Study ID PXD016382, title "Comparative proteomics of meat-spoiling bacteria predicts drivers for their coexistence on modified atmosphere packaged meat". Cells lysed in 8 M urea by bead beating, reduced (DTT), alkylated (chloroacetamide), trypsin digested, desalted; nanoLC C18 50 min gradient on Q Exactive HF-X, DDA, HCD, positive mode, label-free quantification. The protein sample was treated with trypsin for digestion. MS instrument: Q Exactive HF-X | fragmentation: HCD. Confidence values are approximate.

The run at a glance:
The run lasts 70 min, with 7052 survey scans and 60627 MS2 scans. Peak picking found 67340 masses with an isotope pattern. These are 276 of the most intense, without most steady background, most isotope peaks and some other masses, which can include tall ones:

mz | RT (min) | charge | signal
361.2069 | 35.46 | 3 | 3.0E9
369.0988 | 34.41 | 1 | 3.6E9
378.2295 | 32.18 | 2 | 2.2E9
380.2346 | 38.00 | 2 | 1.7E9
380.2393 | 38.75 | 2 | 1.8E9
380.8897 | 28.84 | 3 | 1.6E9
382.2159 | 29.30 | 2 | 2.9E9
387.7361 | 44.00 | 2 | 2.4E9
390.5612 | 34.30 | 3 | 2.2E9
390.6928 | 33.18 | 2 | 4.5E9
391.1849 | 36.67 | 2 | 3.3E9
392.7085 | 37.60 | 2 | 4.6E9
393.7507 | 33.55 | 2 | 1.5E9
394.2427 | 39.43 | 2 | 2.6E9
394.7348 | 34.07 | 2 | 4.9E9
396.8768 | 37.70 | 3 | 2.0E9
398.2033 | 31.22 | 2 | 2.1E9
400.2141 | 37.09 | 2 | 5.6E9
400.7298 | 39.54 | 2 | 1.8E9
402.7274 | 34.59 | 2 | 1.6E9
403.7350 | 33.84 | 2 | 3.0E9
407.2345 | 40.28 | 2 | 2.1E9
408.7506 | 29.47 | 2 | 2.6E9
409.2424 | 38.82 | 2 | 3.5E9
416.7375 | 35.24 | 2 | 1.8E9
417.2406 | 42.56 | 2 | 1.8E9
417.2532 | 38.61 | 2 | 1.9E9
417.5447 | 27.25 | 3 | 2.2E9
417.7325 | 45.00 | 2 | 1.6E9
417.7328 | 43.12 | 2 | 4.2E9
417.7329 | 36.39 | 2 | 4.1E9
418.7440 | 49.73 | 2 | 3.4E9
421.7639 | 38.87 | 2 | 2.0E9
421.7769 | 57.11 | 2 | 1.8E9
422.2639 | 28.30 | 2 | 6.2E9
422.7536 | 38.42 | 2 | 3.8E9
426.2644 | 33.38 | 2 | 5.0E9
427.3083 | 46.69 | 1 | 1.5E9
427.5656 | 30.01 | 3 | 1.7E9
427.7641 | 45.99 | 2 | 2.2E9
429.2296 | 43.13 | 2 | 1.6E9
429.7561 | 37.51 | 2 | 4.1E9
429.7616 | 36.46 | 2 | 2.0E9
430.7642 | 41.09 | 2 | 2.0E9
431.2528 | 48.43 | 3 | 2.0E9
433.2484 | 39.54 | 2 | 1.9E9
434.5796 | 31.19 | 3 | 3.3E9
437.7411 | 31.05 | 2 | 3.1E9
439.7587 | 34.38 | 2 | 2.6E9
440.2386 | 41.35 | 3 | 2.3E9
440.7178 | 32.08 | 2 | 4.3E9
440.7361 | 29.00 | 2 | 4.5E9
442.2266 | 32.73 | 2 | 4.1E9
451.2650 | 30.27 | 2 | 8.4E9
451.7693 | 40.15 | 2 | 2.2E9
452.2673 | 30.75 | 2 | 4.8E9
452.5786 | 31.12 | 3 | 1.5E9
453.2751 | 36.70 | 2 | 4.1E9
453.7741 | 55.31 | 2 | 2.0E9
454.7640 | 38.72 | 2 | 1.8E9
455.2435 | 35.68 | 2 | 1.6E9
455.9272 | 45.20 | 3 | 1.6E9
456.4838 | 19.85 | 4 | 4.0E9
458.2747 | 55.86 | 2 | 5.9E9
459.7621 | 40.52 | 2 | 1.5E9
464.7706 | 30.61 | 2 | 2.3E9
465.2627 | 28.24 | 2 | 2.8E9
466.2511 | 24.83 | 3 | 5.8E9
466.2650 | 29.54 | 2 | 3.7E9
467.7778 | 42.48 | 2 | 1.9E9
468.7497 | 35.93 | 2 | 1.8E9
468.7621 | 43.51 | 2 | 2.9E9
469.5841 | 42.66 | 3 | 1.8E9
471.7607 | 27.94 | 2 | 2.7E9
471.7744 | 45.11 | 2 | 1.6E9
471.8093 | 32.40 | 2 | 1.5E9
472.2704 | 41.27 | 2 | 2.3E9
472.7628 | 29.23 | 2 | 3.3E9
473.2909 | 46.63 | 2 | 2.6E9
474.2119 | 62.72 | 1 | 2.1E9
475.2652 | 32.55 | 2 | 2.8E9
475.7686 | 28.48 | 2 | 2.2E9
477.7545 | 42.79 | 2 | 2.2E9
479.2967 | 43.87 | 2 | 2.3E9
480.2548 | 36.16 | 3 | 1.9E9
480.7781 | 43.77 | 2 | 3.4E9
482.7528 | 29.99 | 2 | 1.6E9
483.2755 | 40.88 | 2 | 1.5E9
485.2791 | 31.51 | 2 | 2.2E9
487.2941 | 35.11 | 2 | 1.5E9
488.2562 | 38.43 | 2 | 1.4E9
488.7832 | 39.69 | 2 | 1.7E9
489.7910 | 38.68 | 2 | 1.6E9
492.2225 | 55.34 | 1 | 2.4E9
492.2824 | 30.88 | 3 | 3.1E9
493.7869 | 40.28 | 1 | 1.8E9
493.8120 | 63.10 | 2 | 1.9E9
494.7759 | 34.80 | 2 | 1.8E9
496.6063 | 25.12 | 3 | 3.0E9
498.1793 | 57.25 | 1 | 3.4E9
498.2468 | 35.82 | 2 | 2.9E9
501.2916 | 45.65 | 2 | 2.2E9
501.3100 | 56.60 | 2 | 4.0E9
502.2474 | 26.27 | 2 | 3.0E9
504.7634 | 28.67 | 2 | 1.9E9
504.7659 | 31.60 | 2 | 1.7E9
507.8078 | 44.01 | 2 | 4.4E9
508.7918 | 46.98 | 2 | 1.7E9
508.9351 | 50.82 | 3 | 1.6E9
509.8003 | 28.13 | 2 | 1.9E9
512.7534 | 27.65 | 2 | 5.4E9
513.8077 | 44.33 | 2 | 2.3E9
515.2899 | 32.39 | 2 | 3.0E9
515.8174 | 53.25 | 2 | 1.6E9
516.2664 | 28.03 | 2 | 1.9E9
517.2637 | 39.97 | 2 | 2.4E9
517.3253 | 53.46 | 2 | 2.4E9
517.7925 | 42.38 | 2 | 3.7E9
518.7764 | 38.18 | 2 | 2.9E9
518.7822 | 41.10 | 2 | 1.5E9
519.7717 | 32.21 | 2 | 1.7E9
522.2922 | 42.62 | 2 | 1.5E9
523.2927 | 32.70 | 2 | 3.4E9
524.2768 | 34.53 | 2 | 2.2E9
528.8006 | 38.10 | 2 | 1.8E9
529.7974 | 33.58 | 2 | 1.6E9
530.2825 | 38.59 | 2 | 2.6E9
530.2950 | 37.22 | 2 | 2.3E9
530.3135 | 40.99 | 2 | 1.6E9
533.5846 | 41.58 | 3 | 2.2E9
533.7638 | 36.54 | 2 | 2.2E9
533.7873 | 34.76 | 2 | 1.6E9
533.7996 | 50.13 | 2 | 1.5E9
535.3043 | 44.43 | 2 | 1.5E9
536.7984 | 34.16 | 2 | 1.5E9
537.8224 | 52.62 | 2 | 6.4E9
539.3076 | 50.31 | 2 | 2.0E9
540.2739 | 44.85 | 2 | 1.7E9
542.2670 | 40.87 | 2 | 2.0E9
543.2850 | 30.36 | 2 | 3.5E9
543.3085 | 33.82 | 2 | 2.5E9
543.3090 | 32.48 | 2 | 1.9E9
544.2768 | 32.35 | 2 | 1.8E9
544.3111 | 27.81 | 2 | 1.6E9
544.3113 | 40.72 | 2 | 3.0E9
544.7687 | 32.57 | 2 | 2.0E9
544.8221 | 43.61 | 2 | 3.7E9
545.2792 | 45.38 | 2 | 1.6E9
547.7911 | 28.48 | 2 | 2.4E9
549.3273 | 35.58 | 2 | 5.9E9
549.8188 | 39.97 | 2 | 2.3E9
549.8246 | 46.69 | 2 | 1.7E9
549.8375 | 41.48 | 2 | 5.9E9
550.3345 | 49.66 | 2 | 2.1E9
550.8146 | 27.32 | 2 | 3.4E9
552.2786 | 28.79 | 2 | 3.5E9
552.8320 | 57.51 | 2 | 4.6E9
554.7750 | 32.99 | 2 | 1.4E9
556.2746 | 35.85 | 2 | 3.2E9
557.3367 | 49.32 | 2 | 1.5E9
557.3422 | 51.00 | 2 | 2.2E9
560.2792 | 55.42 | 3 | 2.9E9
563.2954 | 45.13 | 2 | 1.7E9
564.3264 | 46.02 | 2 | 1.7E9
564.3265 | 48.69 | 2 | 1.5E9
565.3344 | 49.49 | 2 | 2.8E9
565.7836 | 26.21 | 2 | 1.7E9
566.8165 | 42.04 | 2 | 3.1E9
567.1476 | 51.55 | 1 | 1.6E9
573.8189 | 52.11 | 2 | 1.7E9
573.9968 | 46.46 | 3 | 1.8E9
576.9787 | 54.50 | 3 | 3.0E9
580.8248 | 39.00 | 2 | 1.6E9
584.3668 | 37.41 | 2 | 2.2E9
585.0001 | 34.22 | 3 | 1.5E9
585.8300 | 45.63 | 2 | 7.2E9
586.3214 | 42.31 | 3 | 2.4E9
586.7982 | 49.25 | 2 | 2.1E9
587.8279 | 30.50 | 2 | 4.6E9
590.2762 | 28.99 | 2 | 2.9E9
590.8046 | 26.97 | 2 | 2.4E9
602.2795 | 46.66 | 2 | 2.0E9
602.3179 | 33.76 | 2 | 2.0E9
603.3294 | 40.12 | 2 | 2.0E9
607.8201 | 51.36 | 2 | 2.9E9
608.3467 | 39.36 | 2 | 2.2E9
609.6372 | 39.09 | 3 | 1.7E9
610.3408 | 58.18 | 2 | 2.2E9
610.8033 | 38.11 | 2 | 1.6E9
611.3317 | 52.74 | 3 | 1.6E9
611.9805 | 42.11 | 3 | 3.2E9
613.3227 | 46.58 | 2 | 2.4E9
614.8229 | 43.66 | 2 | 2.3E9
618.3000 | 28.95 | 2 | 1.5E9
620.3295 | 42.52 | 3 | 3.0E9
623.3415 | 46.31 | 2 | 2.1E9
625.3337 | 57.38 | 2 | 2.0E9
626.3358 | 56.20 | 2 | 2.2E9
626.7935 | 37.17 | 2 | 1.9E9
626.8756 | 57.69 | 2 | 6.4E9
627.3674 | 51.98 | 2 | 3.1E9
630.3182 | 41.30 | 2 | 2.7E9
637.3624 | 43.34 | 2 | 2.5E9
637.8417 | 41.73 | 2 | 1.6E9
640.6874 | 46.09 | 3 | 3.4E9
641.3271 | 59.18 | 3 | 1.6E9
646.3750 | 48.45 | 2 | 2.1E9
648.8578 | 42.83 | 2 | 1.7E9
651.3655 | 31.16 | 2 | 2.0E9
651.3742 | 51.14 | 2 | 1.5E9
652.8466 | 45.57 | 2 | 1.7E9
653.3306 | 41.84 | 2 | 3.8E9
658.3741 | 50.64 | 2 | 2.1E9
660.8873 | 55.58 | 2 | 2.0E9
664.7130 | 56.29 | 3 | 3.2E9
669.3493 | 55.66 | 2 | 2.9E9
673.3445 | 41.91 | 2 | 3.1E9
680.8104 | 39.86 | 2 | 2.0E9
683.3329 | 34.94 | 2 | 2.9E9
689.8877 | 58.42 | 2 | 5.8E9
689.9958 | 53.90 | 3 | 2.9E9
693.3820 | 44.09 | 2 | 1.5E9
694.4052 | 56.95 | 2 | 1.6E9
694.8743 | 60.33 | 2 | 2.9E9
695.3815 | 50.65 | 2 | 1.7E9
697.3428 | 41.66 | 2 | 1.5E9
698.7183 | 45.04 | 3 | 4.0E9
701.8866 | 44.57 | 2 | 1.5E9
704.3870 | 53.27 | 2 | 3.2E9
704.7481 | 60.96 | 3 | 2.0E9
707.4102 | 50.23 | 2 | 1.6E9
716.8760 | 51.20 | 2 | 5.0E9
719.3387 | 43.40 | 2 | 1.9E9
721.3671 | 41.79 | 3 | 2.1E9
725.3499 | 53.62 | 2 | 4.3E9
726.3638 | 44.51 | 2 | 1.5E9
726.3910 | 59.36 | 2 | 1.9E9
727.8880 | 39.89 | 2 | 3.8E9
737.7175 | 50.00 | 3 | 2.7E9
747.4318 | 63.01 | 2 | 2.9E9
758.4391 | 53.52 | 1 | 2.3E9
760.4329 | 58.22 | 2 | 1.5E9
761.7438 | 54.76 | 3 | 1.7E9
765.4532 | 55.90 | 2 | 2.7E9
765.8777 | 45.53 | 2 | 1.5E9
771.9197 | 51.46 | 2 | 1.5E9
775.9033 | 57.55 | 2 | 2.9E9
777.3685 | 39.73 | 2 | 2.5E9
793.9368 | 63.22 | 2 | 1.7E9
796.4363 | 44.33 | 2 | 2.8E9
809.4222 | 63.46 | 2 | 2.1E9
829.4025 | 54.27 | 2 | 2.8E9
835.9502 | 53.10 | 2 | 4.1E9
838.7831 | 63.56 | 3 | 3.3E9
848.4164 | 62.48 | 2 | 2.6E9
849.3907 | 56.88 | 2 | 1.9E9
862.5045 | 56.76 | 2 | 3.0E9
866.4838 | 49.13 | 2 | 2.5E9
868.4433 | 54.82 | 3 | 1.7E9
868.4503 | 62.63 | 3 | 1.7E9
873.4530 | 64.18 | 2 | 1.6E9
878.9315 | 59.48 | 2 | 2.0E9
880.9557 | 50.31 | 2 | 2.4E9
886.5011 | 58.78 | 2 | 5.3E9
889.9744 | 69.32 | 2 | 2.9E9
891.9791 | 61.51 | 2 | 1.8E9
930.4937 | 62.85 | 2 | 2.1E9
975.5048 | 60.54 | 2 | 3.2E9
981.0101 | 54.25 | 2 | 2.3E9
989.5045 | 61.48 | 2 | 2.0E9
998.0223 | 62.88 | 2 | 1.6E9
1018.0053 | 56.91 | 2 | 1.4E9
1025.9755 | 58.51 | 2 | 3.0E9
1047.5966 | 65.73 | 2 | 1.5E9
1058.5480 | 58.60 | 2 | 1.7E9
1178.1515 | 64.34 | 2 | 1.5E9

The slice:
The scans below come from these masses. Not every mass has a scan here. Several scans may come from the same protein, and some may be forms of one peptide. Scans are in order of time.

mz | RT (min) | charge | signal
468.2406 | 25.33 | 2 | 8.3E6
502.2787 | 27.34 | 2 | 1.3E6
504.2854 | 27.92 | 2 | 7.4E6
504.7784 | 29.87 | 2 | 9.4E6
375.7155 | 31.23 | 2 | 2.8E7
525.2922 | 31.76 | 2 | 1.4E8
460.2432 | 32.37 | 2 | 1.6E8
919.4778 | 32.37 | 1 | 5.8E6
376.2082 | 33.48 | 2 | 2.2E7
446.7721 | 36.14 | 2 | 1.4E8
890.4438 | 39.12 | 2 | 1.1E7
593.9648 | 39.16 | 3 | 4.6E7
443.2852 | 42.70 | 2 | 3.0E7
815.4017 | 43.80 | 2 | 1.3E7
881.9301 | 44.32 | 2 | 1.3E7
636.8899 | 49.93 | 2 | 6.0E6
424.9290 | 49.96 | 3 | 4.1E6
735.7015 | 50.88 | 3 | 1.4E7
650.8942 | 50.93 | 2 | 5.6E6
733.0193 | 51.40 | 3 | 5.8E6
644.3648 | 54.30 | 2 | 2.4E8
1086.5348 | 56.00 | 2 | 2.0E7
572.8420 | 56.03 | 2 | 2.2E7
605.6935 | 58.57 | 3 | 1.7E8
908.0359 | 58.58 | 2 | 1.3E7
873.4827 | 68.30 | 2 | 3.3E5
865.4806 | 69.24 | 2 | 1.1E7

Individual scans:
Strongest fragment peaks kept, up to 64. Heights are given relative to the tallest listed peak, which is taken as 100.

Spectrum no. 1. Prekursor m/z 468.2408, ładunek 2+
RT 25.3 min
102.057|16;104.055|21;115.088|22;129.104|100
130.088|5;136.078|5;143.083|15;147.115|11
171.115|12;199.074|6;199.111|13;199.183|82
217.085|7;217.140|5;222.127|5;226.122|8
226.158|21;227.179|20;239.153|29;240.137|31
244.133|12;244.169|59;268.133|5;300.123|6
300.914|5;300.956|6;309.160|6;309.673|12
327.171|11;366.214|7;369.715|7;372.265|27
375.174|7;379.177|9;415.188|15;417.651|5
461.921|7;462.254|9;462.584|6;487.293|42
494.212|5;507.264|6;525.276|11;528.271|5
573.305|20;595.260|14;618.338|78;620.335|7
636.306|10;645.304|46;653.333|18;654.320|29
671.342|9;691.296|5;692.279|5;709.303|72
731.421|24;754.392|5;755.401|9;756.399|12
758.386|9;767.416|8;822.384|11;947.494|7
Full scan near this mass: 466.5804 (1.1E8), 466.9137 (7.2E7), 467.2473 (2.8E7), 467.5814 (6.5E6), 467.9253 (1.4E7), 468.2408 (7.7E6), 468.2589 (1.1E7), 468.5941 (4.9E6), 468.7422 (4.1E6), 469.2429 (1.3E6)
Peak identities: y3 +M[+15.9949]GR 379.177 | y4 +D 494.212 | y5 +T 595.260 | y6 +N 709.303 | y7 +I 822.384 | b2 +II 227.179 | y6-CH4SO 645.304 | y6-H2O 691.296 | y6-NH3 692.279 | y7-CH4SO 758.386 | a2 199.183 | M immonium 104.055
Peptide matches: {"IINTDM[+15.9949]GR": 0.99}
Source protein: Thioredoxin reductase (trxB, A0A9Q3XTT5)
Probably co-isolated: QKPTSEIMDKPK (3+), giving y1 147.115 | y2 244.169 | y3 372.265 | y4 487.293 | y5 618.338 | b6 671.342 | y6 731.421 | y8 947.494

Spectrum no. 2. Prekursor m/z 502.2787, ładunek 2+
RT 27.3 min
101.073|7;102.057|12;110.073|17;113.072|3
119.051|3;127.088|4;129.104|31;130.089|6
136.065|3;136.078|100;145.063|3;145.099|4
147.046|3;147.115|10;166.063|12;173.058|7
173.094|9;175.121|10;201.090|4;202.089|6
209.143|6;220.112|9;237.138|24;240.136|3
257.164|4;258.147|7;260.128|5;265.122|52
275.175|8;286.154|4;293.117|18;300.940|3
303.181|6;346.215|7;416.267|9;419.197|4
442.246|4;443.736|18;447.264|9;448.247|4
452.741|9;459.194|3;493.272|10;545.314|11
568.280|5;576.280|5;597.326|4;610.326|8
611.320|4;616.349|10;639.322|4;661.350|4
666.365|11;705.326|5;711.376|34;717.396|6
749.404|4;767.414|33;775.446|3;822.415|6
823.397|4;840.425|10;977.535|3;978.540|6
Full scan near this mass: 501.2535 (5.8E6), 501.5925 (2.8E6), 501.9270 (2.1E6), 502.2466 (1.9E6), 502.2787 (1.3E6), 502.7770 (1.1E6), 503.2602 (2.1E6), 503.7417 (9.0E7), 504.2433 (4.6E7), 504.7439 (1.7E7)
Peak identities: y1 +R 175.121 | y2 +Q 303.181 | y3 +L 416.267 | y5 +SY 666.365 | y6 +T 767.414 | y7++ +H 452.741 | b2 +VH 237.138 | y2-NH3 286.154 | y6-H2O 749.404 | y7-H2O++ 443.736 | a2 209.143 | precursor-H2O++ 493.272 | Q immonium 101.073 | H immonium 110.073 | Y immonium 136.078
Peptide matches: {"VHTSYLQR": 0.99}
Source protein: 2,3-bisphosphoglycerate-dependent phosphoglycerate mutase (gpmA, A0AB35G0E4)
Probably co-isolated: YETYTAQK (2+), giving y1 147.115 | y2 275.175 | b2 293.117 | y3 346.215 | y4 447.264 | y5 610.326 | y6 711.376 | y7 840.425

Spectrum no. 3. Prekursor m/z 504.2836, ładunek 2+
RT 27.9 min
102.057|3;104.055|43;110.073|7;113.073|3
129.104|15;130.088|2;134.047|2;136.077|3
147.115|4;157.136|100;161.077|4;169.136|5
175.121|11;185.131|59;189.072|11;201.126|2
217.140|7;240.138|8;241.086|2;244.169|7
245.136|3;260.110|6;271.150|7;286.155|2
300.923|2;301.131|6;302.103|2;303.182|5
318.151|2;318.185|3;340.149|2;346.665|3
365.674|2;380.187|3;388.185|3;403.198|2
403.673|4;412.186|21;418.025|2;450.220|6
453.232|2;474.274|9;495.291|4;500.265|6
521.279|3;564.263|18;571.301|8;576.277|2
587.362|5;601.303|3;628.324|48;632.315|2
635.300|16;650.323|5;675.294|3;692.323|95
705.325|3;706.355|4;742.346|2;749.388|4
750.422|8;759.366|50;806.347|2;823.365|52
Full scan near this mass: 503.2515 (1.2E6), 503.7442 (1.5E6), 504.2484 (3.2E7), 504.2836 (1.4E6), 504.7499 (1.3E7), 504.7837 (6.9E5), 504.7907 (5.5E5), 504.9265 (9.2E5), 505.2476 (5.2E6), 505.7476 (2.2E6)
Peak identities: y1 +K 147.115 | y5 474.274 | y6 +L 587.362 | y7 +Y 750.422 | y1-NH3 130.088 | b2-H2O 240.138 | b3-H2O 403.198 | a1 102.057 | Y immonium 136.077
Peptide matches: {"EKYLGVNGK": 0.35, "something unlisted": 0.65}
Source protein: Glycine--tRNA ligase alpha subunit (glyQ, A0ABS7V3V8), if the peptide is right

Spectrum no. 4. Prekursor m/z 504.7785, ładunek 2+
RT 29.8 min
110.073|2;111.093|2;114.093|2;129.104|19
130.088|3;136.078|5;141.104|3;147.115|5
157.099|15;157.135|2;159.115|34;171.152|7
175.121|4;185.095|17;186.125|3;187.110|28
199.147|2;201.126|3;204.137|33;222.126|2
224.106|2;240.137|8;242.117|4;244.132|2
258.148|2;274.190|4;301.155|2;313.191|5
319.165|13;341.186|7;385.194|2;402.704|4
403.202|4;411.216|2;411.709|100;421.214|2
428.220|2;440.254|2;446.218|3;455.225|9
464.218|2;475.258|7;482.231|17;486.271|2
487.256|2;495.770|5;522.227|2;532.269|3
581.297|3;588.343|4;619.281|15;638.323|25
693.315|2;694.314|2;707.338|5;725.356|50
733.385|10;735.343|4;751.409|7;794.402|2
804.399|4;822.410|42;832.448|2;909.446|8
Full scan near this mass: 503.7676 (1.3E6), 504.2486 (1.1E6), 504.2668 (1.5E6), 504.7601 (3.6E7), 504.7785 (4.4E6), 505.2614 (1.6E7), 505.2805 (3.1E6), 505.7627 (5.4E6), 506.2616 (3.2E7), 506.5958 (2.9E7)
Peak identities: y1 +K 147.115 | y2 +G 204.137 | y3 +N[+0.9840] 319.165 | y5 +GV 475.258 | y6 +L 588.343 | y7 +Y 751.409 | y8++ +K 440.254 | b2 +EK 258.148 | b3 +Y 421.214 | y1-H2O 129.104 | y1-NH3 130.088 | y2-H2O 186.125 | y2-NH3 187.110 | y3-H2O 301.155 | b2-H2O 240.137 | b3-H2O 403.202 | precursor-H2O++ 495.770 | Y immonium 136.078
Peptide matches: {"EKYLGVN[+0.9840]GK": 0.99}
Source protein: Glycine--tRNA ligase alpha subunit (glyQ, A0ABS7V3V8)

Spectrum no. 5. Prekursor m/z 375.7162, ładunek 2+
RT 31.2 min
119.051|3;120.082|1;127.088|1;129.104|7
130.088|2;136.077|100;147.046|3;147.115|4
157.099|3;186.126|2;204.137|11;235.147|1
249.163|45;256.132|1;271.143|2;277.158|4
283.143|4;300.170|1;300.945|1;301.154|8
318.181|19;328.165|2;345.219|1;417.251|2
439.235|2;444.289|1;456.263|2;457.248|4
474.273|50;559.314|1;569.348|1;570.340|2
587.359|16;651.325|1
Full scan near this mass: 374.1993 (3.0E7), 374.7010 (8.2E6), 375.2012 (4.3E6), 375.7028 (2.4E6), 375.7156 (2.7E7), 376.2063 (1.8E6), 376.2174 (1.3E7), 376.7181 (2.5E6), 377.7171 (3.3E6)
Peak identities: y1 +K 147.115 | y2 +G 204.137 | y3 +N 318.181 | y4 +V 417.251 | y5 +G 474.273 | y6 +L 587.359 | b2 +YL 277.158 | y1-H2O 129.104 | y1-NH3 130.088 | y2-H2O 186.126 | y3-H2O 300.170 | y3-NH3 301.154 | y5-NH3 457.248 | a2 249.163 | int. GV 157.099 | int. GVN 271.143 | int. GVNG 328.165 | Y immonium 136.077
Peptide matches: {"YLGVNGK": 0.99}
Source protein: Glycine--tRNA ligase alpha subunit (glyQ, A0ABS7V3V8)

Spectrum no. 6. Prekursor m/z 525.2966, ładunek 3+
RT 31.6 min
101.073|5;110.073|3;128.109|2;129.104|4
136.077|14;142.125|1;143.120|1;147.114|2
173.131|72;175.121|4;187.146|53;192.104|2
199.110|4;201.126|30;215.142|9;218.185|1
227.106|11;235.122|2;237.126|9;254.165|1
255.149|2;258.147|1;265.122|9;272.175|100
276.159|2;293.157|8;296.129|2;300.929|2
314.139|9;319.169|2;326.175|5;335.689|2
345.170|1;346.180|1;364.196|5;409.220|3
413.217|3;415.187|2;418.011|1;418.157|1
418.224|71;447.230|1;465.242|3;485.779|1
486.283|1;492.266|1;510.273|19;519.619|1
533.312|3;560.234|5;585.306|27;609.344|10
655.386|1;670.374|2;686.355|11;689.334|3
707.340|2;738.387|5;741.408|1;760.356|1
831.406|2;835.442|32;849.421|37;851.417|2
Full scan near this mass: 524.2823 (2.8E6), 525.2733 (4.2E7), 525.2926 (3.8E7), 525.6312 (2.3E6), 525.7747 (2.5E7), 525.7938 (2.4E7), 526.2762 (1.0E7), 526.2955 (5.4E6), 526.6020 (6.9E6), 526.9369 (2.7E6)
Peak identities: y1 +R 175.121 | y5 533.312 | y6 +H 670.374 | y6++ 335.689 | y7 +A 741.408 | a2 101.073 | precursor-NH3+++ 519.619 | H immonium 110.073
Peptide matches: {"AGHNQLIVAHGSTLR": 0.90}
Source protein: 2,3-bisphosphoglycerate-dependent phosphoglycerate mutase (gpmA, A0AB35G0E4)
Probably co-isolated: TIPEVPHEK (2+), giving y1 147.114 | b2 215.142 | y2 276.159 | y3 413.217 | y4 510.273 | y5 609.344 | y6 738.387 | y7 835.442

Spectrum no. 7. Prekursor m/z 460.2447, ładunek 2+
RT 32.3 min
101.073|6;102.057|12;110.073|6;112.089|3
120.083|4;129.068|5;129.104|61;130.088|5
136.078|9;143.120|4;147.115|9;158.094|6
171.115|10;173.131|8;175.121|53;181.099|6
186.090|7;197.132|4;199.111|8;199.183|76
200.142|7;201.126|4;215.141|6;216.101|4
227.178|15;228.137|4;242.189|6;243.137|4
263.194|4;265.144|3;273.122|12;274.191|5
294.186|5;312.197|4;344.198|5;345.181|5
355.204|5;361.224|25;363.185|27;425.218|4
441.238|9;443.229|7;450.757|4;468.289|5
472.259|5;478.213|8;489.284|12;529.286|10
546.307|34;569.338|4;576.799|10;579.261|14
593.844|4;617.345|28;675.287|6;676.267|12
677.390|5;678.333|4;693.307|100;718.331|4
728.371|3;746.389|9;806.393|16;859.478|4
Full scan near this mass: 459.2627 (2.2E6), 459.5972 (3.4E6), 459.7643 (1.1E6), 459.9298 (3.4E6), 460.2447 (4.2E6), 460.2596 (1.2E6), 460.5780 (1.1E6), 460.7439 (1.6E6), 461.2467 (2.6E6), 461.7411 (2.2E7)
Compared with scan 1, this peptide measures about 15.99 Da lighter. Recurring here: that scan's b2. Moved by the same mass: scan 1's y3 to 363.185, y4 to 478.213, y5 to 579.261, y6 to 693.307, y7 to 806.393.
Peak identities: y1 +R 175.121 | y3 +MG 363.185 | y4 +D 478.213 | y5 +T 579.261 | y6 +N 693.307 | y7 +I 806.393 | b2 +II 227.178 | y1-NH3 158.094 | a2 199.183 | int. IN-CO 200.142 | int. NT 216.101 | int. IN 228.137 | R-NH3 immonium 112.089
Peptide matches: {"IINTDMGR": 0.99}
Source protein: Thioredoxin reductase (trxB, A0A9Q3XTT5)

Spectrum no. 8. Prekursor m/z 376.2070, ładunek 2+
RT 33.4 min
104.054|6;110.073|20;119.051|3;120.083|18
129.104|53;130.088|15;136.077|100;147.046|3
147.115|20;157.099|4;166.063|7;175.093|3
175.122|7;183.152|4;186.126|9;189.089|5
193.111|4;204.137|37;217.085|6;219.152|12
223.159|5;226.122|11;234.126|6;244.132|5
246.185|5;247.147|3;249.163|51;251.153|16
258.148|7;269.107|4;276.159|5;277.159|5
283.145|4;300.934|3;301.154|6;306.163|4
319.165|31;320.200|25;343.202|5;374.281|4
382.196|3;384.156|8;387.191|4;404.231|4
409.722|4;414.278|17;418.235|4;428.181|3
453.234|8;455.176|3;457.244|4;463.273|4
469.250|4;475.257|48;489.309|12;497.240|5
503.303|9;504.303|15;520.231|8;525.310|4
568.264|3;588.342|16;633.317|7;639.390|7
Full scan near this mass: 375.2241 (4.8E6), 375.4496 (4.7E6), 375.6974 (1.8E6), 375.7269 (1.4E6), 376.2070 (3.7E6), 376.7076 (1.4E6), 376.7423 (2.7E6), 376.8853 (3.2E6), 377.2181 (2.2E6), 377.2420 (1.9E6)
Against scan 5, the neutral mass is about 0.98 Da heavier. Shared peaks include scan 5's b2, y1 and y2. Moved by the same mass: scan 5's y3 to 319.165, y4 to 418.235, y5 to 475.257, y6 to 588.342.
Peak identities: y1 +K 147.115 | y2 +G 204.137 | y3 +N[+0.9840] 319.165 | y4 +V 418.235 | y5 +G 475.257 | y6 +L 588.342 | b2 +YL 277.159 | y1-H2O 129.104 | y1-NH3 130.088 | y2-H2O 186.126 | y3-H2O 301.154 | a2 249.163 | int. GV 157.099 | Y immonium 136.077
Peptide matches: {"YLGVN[+0.9840]GK": 0.99}
Source protein: Glycine--tRNA ligase alpha subunit (glyQ, A0ABS7V3V8)

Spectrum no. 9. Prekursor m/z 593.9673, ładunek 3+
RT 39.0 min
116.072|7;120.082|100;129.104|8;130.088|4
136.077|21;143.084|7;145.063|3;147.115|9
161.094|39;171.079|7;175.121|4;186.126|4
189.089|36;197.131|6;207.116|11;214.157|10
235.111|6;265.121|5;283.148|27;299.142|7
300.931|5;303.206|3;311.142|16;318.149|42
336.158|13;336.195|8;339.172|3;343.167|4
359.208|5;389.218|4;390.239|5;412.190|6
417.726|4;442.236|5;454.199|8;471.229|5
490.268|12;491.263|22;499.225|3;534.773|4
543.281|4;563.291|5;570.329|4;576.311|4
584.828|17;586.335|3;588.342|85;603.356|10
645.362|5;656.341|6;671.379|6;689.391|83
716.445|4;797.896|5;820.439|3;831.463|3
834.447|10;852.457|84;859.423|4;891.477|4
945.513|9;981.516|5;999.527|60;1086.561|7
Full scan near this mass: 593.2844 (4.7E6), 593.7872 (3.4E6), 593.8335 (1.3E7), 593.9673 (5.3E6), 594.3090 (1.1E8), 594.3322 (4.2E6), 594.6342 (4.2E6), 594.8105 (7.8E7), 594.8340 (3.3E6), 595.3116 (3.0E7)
Peak identities: y1 +R 175.121 | y3 +PS 359.208 | y5 +VQ 586.335 | y7 +AY 820.439 | y8 +A 891.477 | y11++ +PWH 656.341 | y14++ +GPE 797.896 | Y immonium 136.077
Peptide matches: {"ANGPEPWHAAYVQPSR": 0.90}
Source protein: Glycine--tRNA ligase alpha subunit (glyQ, A0ABS7V3V8)
Probably co-isolated: TSFYTPTSGVK (2+), giving y1 147.115 | b2 189.089 | y3 303.206 | b3 336.158 | y4 390.239 | b4 499.225 | y6 588.342 | y7 689.391 | y8 852.457 | y9 999.527 | y10 1086.561

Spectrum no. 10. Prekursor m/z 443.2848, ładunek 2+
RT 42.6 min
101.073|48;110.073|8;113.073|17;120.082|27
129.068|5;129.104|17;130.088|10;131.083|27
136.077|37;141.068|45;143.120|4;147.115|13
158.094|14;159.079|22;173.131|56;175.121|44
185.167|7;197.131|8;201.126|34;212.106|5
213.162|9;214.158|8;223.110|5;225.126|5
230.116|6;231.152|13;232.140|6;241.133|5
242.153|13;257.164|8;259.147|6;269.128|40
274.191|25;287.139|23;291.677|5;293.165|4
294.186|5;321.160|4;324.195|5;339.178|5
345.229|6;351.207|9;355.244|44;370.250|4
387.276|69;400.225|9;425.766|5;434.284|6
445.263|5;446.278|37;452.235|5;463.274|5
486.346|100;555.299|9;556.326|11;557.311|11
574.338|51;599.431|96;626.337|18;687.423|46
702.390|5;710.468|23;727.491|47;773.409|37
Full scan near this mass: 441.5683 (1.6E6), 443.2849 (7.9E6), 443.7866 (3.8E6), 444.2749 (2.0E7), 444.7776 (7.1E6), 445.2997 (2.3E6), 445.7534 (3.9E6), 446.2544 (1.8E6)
Peak identities: y1 +R 175.121 | y2 +V 274.191 | y3 +L 387.276 | y4 +V 486.346 | y5 +L 599.431 | y6 +Q 727.491 | b2 +GT 159.079 | b3 +Q 287.139 | b4 +L 400.225 | y1-NH3 158.094 | y2-NH3 257.164 | y3-NH3 370.250 | y6-NH3 710.468 | b2-H2O 141.068 | b3-H2O 269.128 | a2 131.083 | precursor-H2O++ 434.284 | int. LV-CO 185.167 | int. TQ-H2O 212.106 | int. LV 213.162 | int. QL-CO 214.158 | int. TQ 230.116 | int. QL 242.153 | Q immonium 101.073
Peptide matches: {"GTQLVLVR": 0.99}
Source protein: 2,3-bisphosphoglycerate-dependent phosphoglycerate mutase (gpmA, A0AB35G0E4)

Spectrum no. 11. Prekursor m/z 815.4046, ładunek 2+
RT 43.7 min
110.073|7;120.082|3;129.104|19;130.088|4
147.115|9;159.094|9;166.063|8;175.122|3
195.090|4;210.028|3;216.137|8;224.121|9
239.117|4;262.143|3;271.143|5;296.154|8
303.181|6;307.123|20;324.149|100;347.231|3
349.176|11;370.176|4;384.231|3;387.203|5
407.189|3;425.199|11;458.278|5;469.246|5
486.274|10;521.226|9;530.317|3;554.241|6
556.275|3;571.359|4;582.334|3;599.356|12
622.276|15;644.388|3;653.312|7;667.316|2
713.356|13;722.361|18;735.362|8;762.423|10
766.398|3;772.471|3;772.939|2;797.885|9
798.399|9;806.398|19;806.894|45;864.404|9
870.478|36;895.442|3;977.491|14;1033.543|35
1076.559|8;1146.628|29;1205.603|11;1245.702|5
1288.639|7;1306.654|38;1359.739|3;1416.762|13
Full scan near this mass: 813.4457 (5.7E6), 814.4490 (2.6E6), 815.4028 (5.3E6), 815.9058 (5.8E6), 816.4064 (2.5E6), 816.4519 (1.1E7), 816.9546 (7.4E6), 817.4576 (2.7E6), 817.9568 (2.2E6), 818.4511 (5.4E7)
Peak identities: y1 +K 147.115 | y2 +D 262.143 | y3 +S 349.176 | y5 +GD 521.226 | y6 +T 622.276 | y7 +I 735.362 | y8 +E 864.404 | y9 +I 977.491 | y10 +V 1076.559 | y11 +E 1205.603 | y12 +T 1306.654 | y13++ +H 722.361 | b2 +WH 324.149 | b3 +T 425.199 | b4 +E 554.241 | b5 +V 653.312 | b6 +I 766.398 | b7 +E 895.442 | y1-H2O 129.104 | y1-NH3 130.088 | y12-H2O 1288.639 | y13-H2O++ 713.356 | b3-H2O 407.189 | a2 296.154 | precursor-H2O++ 806.398 | precursor-NH3++ 806.894 | int. HT 239.117 | H immonium 110.073 | W immonium 159.094
Peptide matches: {"WHTEVIEITGDSDK": 0.99}
Source protein: Thioredoxin reductase (trxB, A0A9Q3XTT5)

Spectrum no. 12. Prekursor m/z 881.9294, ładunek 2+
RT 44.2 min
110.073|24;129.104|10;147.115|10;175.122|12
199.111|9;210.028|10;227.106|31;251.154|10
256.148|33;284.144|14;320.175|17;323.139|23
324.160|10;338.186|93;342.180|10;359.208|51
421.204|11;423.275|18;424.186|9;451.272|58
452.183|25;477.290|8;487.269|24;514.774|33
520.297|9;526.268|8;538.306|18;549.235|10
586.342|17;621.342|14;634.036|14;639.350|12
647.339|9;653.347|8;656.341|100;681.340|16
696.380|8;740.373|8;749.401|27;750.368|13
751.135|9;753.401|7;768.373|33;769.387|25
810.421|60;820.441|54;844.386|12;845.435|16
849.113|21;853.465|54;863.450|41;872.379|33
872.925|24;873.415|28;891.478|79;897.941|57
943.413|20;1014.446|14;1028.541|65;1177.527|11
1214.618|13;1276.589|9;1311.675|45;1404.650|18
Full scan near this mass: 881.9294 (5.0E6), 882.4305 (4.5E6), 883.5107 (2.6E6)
Relative to scan 9, the neutral mass is about 17.04 Da lighter. Recurring here: that scan's y1, y3, y5, y7, y8 and y11++.
Peak identities: y1 +R 175.122 | y3 +PS 359.208 | y4 +Q 487.269 | y5 +V 586.342 | y6 +Y 749.401 | y7 +A 820.441 | y8 +A 891.478 | y9 +H 1028.541 | y9++ 514.774 | y10 +W 1214.618 | y11 +P 1311.675 | y11++ 656.341 | y13++ +PE 769.387 | b4 323.139 | b5 +E 452.183 | b6 +P 549.235 | b8 +WH 872.379 | b9 +A 943.413 | b10 +A 1014.446 | b11 +Y 1177.527 | b12 +V 1276.589 | b13 +Q 1404.650 | y3-NH3 342.180 | y11-H2O++ 647.339 | a5 424.186 | a8 844.386 | precursor-H2O++ 872.925 | precursor-NH3++ 873.415 | int. PE-CO 199.111 | int. PE 227.106 | int. PW-CO 256.148 | int. PW 284.144 | int. PEP 324.160 | int. PWH 421.204 | H immonium 110.073
Peptide matches: {"AN[-17.0265]GPEPWHAAYVQPSR": 0.70, "something unlisted": 0.30}
Source protein: Glycine--tRNA ligase alpha subunit (glyQ, A0ABS7V3V8), if the peptide is right

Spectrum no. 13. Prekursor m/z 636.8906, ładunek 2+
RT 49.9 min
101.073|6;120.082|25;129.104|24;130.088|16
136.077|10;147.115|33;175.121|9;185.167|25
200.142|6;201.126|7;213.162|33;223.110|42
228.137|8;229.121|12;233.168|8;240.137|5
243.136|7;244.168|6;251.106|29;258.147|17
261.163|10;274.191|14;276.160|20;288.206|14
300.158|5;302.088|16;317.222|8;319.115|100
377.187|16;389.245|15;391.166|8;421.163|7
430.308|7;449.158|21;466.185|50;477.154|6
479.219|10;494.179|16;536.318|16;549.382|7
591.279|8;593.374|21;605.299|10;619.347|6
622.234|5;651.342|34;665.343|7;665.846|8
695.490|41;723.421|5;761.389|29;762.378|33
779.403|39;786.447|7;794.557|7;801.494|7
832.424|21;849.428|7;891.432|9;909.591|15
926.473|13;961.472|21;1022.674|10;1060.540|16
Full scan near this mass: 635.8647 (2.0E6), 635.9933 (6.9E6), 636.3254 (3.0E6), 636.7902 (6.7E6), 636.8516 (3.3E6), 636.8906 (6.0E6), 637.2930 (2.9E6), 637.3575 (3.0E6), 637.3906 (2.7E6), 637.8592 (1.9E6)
Peak identities: y1 +K 147.115 | y6 695.490 | y7 +V 794.557 | y8 +D 909.591 | y9 +I 1022.674 | y10++ +Y 593.374 | b2 +SY 251.106 | b4 +ID 479.219 | y1-H2O 129.104 | y1-NH3 130.088 | a2 223.110 | int. PPLLK 549.382 | Y immonium 136.077
Peptide matches: {"SYIDVPPLLKK": 0.99}
Source protein: 2,3-bisphosphoglycerate-dependent phosphoglycerate mutase (gpmA, A0AB35G0E4)
Probably co-isolated: VLVEAGVSEDVR (2+), giving y1 175.121 | b2 213.162 | y2 274.191 | y5 605.299 | y7 761.389 | y8 832.424 | y9 961.472 | y10 1060.540

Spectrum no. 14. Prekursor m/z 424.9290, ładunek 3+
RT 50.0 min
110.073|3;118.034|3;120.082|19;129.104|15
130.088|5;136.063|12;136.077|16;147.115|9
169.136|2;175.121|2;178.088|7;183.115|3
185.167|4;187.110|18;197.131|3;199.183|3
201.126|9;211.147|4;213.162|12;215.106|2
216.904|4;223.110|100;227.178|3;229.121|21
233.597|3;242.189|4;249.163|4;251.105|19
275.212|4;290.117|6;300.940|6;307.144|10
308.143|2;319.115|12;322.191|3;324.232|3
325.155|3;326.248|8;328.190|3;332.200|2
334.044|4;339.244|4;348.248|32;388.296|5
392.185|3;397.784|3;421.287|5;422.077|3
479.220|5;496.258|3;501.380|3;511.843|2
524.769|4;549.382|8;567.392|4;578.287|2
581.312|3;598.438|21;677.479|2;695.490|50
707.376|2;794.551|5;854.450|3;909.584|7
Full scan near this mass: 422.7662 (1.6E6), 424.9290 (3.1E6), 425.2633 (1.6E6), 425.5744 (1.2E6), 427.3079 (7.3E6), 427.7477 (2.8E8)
The same neutral mass as scan 13, in a different charge state and at about the same time. The peaks in common include scan 13's b2, b4, y1, y6, y7 and y8.
Peak identities: y1 +K 147.115 | y2 +K 275.212 | y3 +L 388.296 | y4 +L 501.380 | y5 +P 598.438 | y6 +P 695.490 | y6++ 348.248 | y7 +V 794.551 | y7++ 397.784 | y8 +D 909.584 | y9++ +I 511.843 | b2 +SY 251.105 | b4 +ID 479.220 | b5 +V 578.287 | y1-H2O 129.104 | y1-NH3 130.088 | a2 223.110 | int. VP-CO 169.136 | int. DV-CO 187.110 | int. VP 197.131 | int. LL-CO 199.183 | int. ID-CO 201.126 | int. PL 211.147 | int. DV 215.106 | int. LL 227.178 | int. ID 229.121 | int. LK 242.189 | int. PLL 324.232 | int. IDV 328.190 | int. YID 392.185 | int. PPLL 421.287 | int. PPLLK 549.382 | Y immonium 136.077
Peptide matches: {"SYIDVPPLLKK": 0.99}
Source protein: 2,3-bisphosphoglycerate-dependent phosphoglycerate mutase (gpmA, A0AB35G0E4)

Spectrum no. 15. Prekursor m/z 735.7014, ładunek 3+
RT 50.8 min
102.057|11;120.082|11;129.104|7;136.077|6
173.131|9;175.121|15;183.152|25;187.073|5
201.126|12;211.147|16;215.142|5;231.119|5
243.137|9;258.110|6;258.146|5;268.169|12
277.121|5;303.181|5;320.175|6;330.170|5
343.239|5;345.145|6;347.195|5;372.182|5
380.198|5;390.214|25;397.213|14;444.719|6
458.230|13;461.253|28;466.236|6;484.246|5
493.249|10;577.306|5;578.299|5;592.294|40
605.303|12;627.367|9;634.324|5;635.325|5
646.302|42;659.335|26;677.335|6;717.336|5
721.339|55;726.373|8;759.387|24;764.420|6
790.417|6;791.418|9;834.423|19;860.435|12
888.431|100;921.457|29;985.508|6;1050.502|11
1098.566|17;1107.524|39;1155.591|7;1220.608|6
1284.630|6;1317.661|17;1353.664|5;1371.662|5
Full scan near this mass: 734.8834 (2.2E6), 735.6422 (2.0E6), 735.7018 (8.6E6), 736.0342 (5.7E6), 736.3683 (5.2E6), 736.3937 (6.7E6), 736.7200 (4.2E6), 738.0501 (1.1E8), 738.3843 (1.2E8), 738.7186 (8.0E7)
Peak identities: y1 +R 175.121 | y2 +Q 303.181 | y3 +S 390.214 | y4 +A 461.253 | y5 +M 592.294 | y6 +E 721.339 | y7 +L 834.423 | y8 +S 921.457 | y9 +E 1050.502 | y10 +G 1107.524 | y11 +L 1220.608 | y12 +P 1317.661 | y12++ 659.335 | b2 +RY 320.175 | b5 +PND 646.302 | b6 +I 759.387 | b6++ 380.198 | b7 +E 888.431 | b7++ 444.719 | b8++ +P 493.249 | b9 +L 1098.566 | b10 +G 1155.591 | b10++ 578.299 | b11 +E 1284.630 | b12 +S 1371.662 | b8-H2O++ 484.246 | b12-H2O 1353.664 | b12-H2O++ 677.335 | a7 860.435 | int. SL-CO 173.131 | int. PL-CO 183.152 | int. GE 187.073 | int. SL 201.126 | int. PL 211.147 | int. IE-CO 215.142 | int. IE 243.137 | int. PLG 268.169 | int. ESL 330.170 | int. EPLG 397.213 | E immonium 102.057 | Y immonium 136.077
Peptide matches: {"RYPNDIEPLGESLEMASQR": 0.99}
Source protein: 2,3-bisphosphoglycerate-dependent phosphoglycerate mutase (gpmA, A0AB35G0E4)

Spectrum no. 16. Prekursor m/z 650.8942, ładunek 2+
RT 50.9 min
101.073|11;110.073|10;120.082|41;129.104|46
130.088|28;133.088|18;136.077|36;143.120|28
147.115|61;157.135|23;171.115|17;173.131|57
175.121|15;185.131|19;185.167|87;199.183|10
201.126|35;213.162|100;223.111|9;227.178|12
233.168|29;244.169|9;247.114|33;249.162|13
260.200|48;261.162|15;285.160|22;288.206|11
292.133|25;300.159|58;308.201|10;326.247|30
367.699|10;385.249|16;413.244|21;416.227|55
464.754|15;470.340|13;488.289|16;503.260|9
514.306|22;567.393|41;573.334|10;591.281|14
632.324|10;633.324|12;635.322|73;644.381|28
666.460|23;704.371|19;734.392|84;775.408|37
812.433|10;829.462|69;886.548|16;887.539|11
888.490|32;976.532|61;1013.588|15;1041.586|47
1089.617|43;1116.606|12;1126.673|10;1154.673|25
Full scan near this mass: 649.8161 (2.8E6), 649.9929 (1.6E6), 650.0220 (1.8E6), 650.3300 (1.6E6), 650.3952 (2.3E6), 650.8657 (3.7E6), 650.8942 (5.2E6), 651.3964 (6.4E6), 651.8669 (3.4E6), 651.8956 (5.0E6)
Peak identities: y1 +K 147.115 | y2 +L 260.200 | y4 +PL 470.340 | y5 +P 567.393 | y6 +V 666.460 | b5 635.322 | b6 +V 734.392 | b6++ 367.699 | b7++ +P 416.227 | b8++ +P 464.754 | b9 +L 1041.586 | b10 +L 1154.673 | y1-H2O 129.104 | y1-NH3 130.088 | y10-H2O 1126.673 | a9 1013.588 | int. PPL 308.201 | Y immonium 136.077
Peptide matches: {"RSYIDVPPLLK": 0.99}
Source protein: 2,3-bisphosphoglycerate-dependent phosphoglycerate mutase (gpmA, A0AB35G0E4)
Probably co-isolated: LADILALNNDTK (2+), giving b2 185.131 | b3 300.159 | b4 413.244 | y5 591.281 | y6 704.371 | y7 775.408 | y8 888.490 | y10 1116.606

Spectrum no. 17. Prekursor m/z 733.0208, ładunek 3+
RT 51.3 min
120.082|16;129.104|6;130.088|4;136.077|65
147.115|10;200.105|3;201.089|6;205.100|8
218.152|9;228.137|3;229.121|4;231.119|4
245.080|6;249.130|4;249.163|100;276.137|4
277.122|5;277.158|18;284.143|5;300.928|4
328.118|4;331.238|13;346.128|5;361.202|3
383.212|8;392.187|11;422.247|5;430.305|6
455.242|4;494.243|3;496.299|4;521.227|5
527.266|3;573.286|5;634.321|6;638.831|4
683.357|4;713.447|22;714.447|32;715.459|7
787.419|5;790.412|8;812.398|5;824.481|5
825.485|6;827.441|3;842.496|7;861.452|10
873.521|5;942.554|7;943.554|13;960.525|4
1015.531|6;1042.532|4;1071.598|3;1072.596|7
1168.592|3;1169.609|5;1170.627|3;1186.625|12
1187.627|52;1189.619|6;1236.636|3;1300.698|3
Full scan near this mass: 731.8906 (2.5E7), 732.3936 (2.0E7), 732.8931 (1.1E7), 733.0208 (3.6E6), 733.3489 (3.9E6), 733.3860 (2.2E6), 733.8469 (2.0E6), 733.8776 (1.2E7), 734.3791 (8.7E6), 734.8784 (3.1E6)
Peak identities: y1 +K 147.115 | y4 +GHN 455.242 | y6 +ID 683.357 | y7 +E 812.398 | y11++ 634.321 | b2 +FG 205.100 | b3 +A 276.137 | y1-H2O 129.104 | y1-NH3 130.088 | y5-NH3++ 277.122 | F immonium 120.082 | Y immonium 136.077
Peptide matches: {"FGAEYGFGTVENIEIDGHNK": 0.90}
Source protein: Thioredoxin reductase (trxB, A0A9Q3XTT5)
Probably co-isolated: YIDETQPWVLAK (2+), giving y2 218.152 | b2 277.158 | y3 331.238 | b3 392.187 | y4 430.305 | b4 521.227 | y6 713.447 | y8 942.554 | y9 1071.598 | y10 1186.625

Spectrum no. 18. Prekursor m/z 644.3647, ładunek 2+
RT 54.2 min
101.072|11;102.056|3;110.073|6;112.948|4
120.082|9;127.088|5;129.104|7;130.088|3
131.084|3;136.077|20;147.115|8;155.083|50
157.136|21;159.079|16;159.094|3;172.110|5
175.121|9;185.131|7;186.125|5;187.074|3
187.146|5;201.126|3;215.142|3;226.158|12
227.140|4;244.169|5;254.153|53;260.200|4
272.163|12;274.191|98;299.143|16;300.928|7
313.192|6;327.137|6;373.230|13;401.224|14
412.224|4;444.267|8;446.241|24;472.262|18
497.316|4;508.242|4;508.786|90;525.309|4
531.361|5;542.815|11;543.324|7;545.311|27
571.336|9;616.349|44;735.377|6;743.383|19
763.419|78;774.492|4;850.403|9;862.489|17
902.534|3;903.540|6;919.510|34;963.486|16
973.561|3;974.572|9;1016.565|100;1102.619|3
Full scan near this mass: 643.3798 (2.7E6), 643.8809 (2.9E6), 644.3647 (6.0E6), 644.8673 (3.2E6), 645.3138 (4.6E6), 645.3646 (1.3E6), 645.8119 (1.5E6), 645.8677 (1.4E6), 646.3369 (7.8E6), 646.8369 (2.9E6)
Peak identities: y1 +R 175.121 | y2 +V 274.191 | y4 +GD 446.241 | y5 +V 545.311 | y6 +A 616.349 | y7 +F 763.419 | y8 +V 862.489 | y9 +G 919.510 | y10 +P 1016.565 | y10++ 508.786 | b2 +TG 159.079 | b3 +I 272.163 | b6 +PGV 525.309 | b3-H2O 254.153 | a2 131.084 | a3 244.169 | a6 497.316 | int. PG-CO 127.088 | int. PG 155.083 | int. PGVF 401.224 | int. PGVFA 472.262 | F immonium 120.082
Peptide matches: {"TGIPGVFAVGDVR": 0.99}
Source protein: Thioredoxin reductase (trxB, A0A9Q3XTT5)
Probably co-isolated: YYLDNLMMAR (2+), giving b2 327.137 | y4 508.242 | y6 735.377 | y7 850.403 | y8 963.486

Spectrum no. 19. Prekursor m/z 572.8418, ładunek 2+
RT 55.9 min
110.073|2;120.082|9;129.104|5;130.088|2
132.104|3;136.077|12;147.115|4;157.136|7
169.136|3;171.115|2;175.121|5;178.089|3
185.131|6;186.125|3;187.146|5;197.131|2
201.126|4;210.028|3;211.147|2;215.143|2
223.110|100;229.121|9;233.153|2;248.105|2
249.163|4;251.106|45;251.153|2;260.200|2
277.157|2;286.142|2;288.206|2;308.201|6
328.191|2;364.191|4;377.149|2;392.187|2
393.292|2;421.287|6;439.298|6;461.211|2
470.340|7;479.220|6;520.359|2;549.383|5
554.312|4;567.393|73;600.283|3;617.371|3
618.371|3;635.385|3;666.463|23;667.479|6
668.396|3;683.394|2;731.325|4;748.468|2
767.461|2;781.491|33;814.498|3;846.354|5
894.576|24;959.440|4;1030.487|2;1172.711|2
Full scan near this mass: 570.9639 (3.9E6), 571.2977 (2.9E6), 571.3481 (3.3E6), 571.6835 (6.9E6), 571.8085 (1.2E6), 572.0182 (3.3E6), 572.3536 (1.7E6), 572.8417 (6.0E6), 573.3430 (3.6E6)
Against scan 14, this peptide measures about 128.10 Da lighter. The peaks in common include scan 14's b2, b4 and y1. Shifted by that mass: that scan's y3 to 260.200 (y2 here), y5 to 470.340 (y4 here), y6 to 567.393 (y5 here), y7 to 666.463 (y6 here), y8 to 781.491 (y7 here).
Peak identities: y1 +K 147.115 | y2 +L 260.200 | y4 +PL 470.340 | y5 +P 567.393 | y6 +V 666.463 | y7 +D 781.491 | y8 +I 894.576 | b2 +SY 251.106 | b3 +I 364.191 | b4 +D 479.220 | y1-H2O 129.104 | y1-NH3 130.088 | b4-H2O 461.211 | a2 223.110 | int. VP-CO 169.136 | int. VP 197.131 | int. ID-CO 201.126 | int. PL 211.147 | int. ID 229.121 | int. YI-CO 249.163 | int. YI 277.157 | int. PPL 308.201 | int. IDV 328.191 | int. YID 392.187 | int. PPLL 421.287 | Y immonium 136.077
Peptide matches: {"SYIDVPPLLK": 0.99}
Source protein: 2,3-bisphosphoglycerate-dependent phosphoglycerate mutase (gpmA, A0AB35G0E4)
Probably co-isolated: LALDMFYDR (2+), giving y1 175.121 | b2 185.131 | y4 600.283 | y5 731.325 | y6 846.354 | y7 959.440

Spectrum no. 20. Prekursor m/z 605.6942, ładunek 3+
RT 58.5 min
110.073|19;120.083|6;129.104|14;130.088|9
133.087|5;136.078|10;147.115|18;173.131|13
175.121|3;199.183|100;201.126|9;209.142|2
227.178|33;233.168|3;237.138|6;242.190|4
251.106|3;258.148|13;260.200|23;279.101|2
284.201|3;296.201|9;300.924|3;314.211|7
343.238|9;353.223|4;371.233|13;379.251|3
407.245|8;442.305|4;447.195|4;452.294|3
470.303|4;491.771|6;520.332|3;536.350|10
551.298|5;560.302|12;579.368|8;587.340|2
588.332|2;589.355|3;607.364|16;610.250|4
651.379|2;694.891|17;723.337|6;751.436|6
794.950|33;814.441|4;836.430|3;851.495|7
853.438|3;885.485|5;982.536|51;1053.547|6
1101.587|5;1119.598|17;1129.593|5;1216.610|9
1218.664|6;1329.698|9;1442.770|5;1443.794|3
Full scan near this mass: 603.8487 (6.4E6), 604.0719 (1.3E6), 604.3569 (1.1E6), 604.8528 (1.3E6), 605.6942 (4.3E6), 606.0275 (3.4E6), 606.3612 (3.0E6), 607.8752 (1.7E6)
Peak identities: y1 +K 147.115 | y2 +L 260.200 | y4 +YI 536.350 | y5 +D 651.379 | y6 +Y 814.441 | y7 +A 885.485 | y8 +P 982.536 | y8++ 491.771 | y9 +H 1119.598 | y9++ 560.302 | y10 +V 1218.664 | y12++ +GL 694.891 | y13++ +L 751.436 | y14++ +S 794.950 | y15++ +L 851.495 | b2 +LL 227.178 | b3 +S 314.211 | y1-H2O 129.104 | y1-NH3 130.088 | y2-H2O 242.190 | y9-H2O 1101.587 | y9-H2O++ 551.298 | b3-H2O 296.201 | a2 199.183 | int. LS-CO 173.131 | int. LS 201.126 | int. VH-CO 209.142 | int. VH 237.138 | int. YD-CO 251.106 | int. SLG 258.148 | int. YD 279.101 | int. LGL 284.201 | int. LSLG 371.233 | int. GLVH 407.245 | int. PAYD 447.195 | H immonium 110.073 | Y immonium 136.078
Peptide matches: {"LLSLGLVHPAYDYILK": 0.99}
Source protein: Glycine--tRNA ligase alpha subunit (glyQ, A0ABS7V3V8)

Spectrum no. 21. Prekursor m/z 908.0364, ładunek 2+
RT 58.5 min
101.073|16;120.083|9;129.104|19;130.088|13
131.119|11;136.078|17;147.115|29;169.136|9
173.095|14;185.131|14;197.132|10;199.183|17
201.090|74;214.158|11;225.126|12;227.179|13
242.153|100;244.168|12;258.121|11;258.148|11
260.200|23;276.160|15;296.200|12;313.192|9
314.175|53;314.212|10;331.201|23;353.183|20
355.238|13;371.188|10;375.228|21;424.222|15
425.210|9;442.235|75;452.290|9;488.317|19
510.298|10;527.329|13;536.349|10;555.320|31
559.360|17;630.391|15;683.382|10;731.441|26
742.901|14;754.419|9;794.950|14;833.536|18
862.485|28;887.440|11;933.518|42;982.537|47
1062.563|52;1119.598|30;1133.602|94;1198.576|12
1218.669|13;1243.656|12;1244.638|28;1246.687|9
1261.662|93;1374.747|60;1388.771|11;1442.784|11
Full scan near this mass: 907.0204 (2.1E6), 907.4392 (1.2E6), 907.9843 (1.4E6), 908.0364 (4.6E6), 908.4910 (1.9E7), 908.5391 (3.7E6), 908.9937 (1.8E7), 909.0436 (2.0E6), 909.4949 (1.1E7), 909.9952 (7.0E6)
The same neutral mass as scan 20, in a different charge state and at about the same time. Shared peaks include that scan's b3, y1, y2, y4, y8, y9, y10 and y14++.
Peak identities: y1 +K 147.115 | y2 +L 260.200 | y4 +YI 536.349 | y8 982.537 | y9 +H 1119.598 | y10 +V 1218.669 | y12 +GL 1388.771 | y14++ +SL 794.950 | b2 +LL 227.179 | b3 +S 314.212 | b8 833.536 | b13 1442.784 | y1-H2O 129.104 | y1-NH3 130.088 | b3-H2O 296.200 | a2 199.183 | int. SLG 258.148 | Y immonium 136.078
Peptide matches: {"LLSLGLVHPAYDYILK": 0.99}
Source protein: Glycine--tRNA ligase alpha subunit (glyQ, A0ABS7V3V8)
Probably co-isolated: AELQIQAEAMTAALVEK (2+), giving b2 201.090 | y2 276.160 | b3 314.175 | y3 375.228 | b4 442.235 | y4 488.317 | b5 555.320 | y6 630.391 | b6 683.382 | y7 731.441 | b7 754.419 | y8 862.485 | y9 933.518 | y10 1062.563 | y11 1133.602 | y12 1261.662 | y13 1374.747

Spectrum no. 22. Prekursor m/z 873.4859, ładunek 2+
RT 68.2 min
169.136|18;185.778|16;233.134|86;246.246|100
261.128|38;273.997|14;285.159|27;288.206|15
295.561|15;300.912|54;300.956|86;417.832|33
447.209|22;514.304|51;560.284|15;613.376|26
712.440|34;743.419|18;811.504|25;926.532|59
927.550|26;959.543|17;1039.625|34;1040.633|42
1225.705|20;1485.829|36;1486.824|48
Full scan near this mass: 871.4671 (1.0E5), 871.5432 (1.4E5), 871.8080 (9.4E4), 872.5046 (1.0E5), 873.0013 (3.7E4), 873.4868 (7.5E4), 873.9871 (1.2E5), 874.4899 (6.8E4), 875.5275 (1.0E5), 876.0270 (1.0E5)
Peak identities: y2 +LR 288.206 | y4 +PE 514.304 | y5 +V 613.376 | y6 +V 712.440 | y7 +V 811.504 | y8 +D 926.532 | y9 +L 1039.625 | y10 +W 1225.705 | y12 +PY 1485.829 | y12++ 743.419 | b2 +M[+15.9949]L 261.128 | a2 233.134 | int. PYW 447.209 | y9 13C 1040.633 | y12 13C 1486.824
Peptide matches: {"M[+15.9949]LPYWLDVVVPELR": 0.90}
Source protein: 2,3-bisphosphoglycerate-dependent phosphoglycerate mutase (gpmA, A0AB35G0E4)

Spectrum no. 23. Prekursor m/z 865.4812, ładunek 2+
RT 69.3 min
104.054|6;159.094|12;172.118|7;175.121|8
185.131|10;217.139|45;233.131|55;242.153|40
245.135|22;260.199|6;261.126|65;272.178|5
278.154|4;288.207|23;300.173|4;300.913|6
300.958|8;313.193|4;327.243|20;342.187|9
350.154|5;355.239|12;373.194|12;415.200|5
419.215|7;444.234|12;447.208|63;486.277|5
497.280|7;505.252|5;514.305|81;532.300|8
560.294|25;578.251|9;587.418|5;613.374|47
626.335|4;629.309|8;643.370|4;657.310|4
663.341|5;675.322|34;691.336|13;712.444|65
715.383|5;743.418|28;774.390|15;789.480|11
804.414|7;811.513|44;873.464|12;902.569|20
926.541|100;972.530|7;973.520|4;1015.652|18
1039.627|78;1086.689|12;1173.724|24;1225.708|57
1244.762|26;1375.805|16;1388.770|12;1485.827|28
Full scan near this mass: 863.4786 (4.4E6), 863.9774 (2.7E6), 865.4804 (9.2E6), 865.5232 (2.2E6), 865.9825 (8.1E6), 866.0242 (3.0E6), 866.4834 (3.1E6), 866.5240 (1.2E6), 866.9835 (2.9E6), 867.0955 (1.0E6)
Against scan 22, the neutral mass is about 16.01 Da lighter. Recurring here: scan 22's y5, y6, y7, y8, y9, y10, y12 and y12++.
Peak identities: y1 +R 175.121 | y2 +L 288.207 | y4 +PE 514.305 | y5 +V 613.374 | y6 +V 712.444 | y7 +V 811.513 | y8 +D 926.541 | y9 +L 1039.627 | y10 +W 1225.708 | y11 +Y 1388.770 | y12 +P 1485.827 | y12++ 743.418 | b2 +ML 245.135 | b3 +P 342.187 | b4 +Y 505.252 | b5 +W 691.336 | b6 +L 804.414 | y4-NH3 497.280 | a2 217.139 | a5 663.341 | int. PY-CO 233.131 | int. PY 261.126 | int. WL-CO 272.178 | int. WL 300.173 | int. YW 350.154 | int. WLD 415.200 | int. PYW 447.208 | int. LPYW 560.294 | int. PYWLD 675.322 | int. PYWLDV 774.390 | M immonium 104.054 | W immonium 159.094
Peptide matches: {"MLPYWLDVVVPELR": 0.99}
Source protein: 2,3-bisphosphoglycerate-dependent phosphoglycerate mutase (gpmA, A0AB35G0E4)
Probably co-isolated: IAGLMASAIISDTLLLK (2+), giving b2 185.131 | b3 242.153 | y2 260.199 | b4 355.239 | b5 486.277 | y5 587.418 | y7 789.480 | y8 902.569 | y9 1015.652 | y10 1086.689 | y11 1173.724 | y12 1244.762 | y13 1375.805

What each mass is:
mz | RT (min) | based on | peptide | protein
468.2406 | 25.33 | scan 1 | IINTDM[+15.9949]GR | trxB
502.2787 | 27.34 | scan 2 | VHTSYLQR | gpmA
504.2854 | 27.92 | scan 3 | EKYLGVNGK (only a guess) | glyQ, if the peptide is right
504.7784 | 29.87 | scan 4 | EKYLGVN[+0.9840]GK | glyQ
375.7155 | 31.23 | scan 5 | YLGVNGK | glyQ
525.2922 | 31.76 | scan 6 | AGHNQLIVAHGSTLR | gpmA
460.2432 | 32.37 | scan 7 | IINTDMGR | trxB
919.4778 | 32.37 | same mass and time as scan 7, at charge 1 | IINTDMGR | trxB
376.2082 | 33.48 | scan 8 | YLGVN[+0.9840]GK | glyQ
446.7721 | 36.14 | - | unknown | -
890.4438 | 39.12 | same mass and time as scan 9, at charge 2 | ANGPEPWHAAYVQPSR | glyQ
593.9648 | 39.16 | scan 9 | ANGPEPWHAAYVQPSR | glyQ
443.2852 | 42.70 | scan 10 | GTQLVLVR | gpmA
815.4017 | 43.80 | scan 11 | WHTEVIEITGDSDK | trxB
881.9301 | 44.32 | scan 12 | AN[-17.0265]GPEPWHAAYVQPSR (uncertain) | glyQ, if the peptide is right
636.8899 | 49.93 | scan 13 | SYIDVPPLLKK | gpmA
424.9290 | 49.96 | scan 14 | SYIDVPPLLKK | gpmA
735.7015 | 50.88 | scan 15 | RYPNDIEPLGESLEMASQR | gpmA
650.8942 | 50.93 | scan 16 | RSYIDVPPLLK | gpmA
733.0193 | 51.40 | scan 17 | FGAEYGFGTVENIEIDGHNK | trxB
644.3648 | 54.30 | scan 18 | TGIPGVFAVGDVR | trxB
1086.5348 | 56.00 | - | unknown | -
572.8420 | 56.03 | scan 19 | SYIDVPPLLK | gpmA
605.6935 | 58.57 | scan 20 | LLSLGLVHPAYDYILK | glyQ
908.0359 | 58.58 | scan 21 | LLSLGLVHPAYDYILK | glyQ
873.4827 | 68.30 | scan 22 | M[+15.9949]LPYWLDVVVPELR | gpmA
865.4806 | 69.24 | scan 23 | MLPYWLDVVVPELR | gpmA

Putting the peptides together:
- Scans 1, 7, 11, 17 and 18: 4 peptides of Thioredoxin reductase (trxB, A0A9Q3XTT5). These scans cover residues 75-102, 200-213 and 268-280 of its 317 residues.
- Scans 2, 6, 10, 13, 14, 15, 16, 19, 22 and 23: 8 peptides of 2,3-bisphosphoglycerate-dependent phosphoglycerate mutase (gpmA, A0AB35G0E4). These scans cover residues 2-9, 54-61, 116-127 and 133-180 of its 224 residues.
- Scans 4, 5, 8, 9, 20 and 21: 4 peptides of Glycine--tRNA ligase alpha subunit (glyQ, A0ABS7V3V8). These scans cover residues 47-62, 228-243 and 299-307 of its 314 residues. Scans 3 and 12 may belong here too.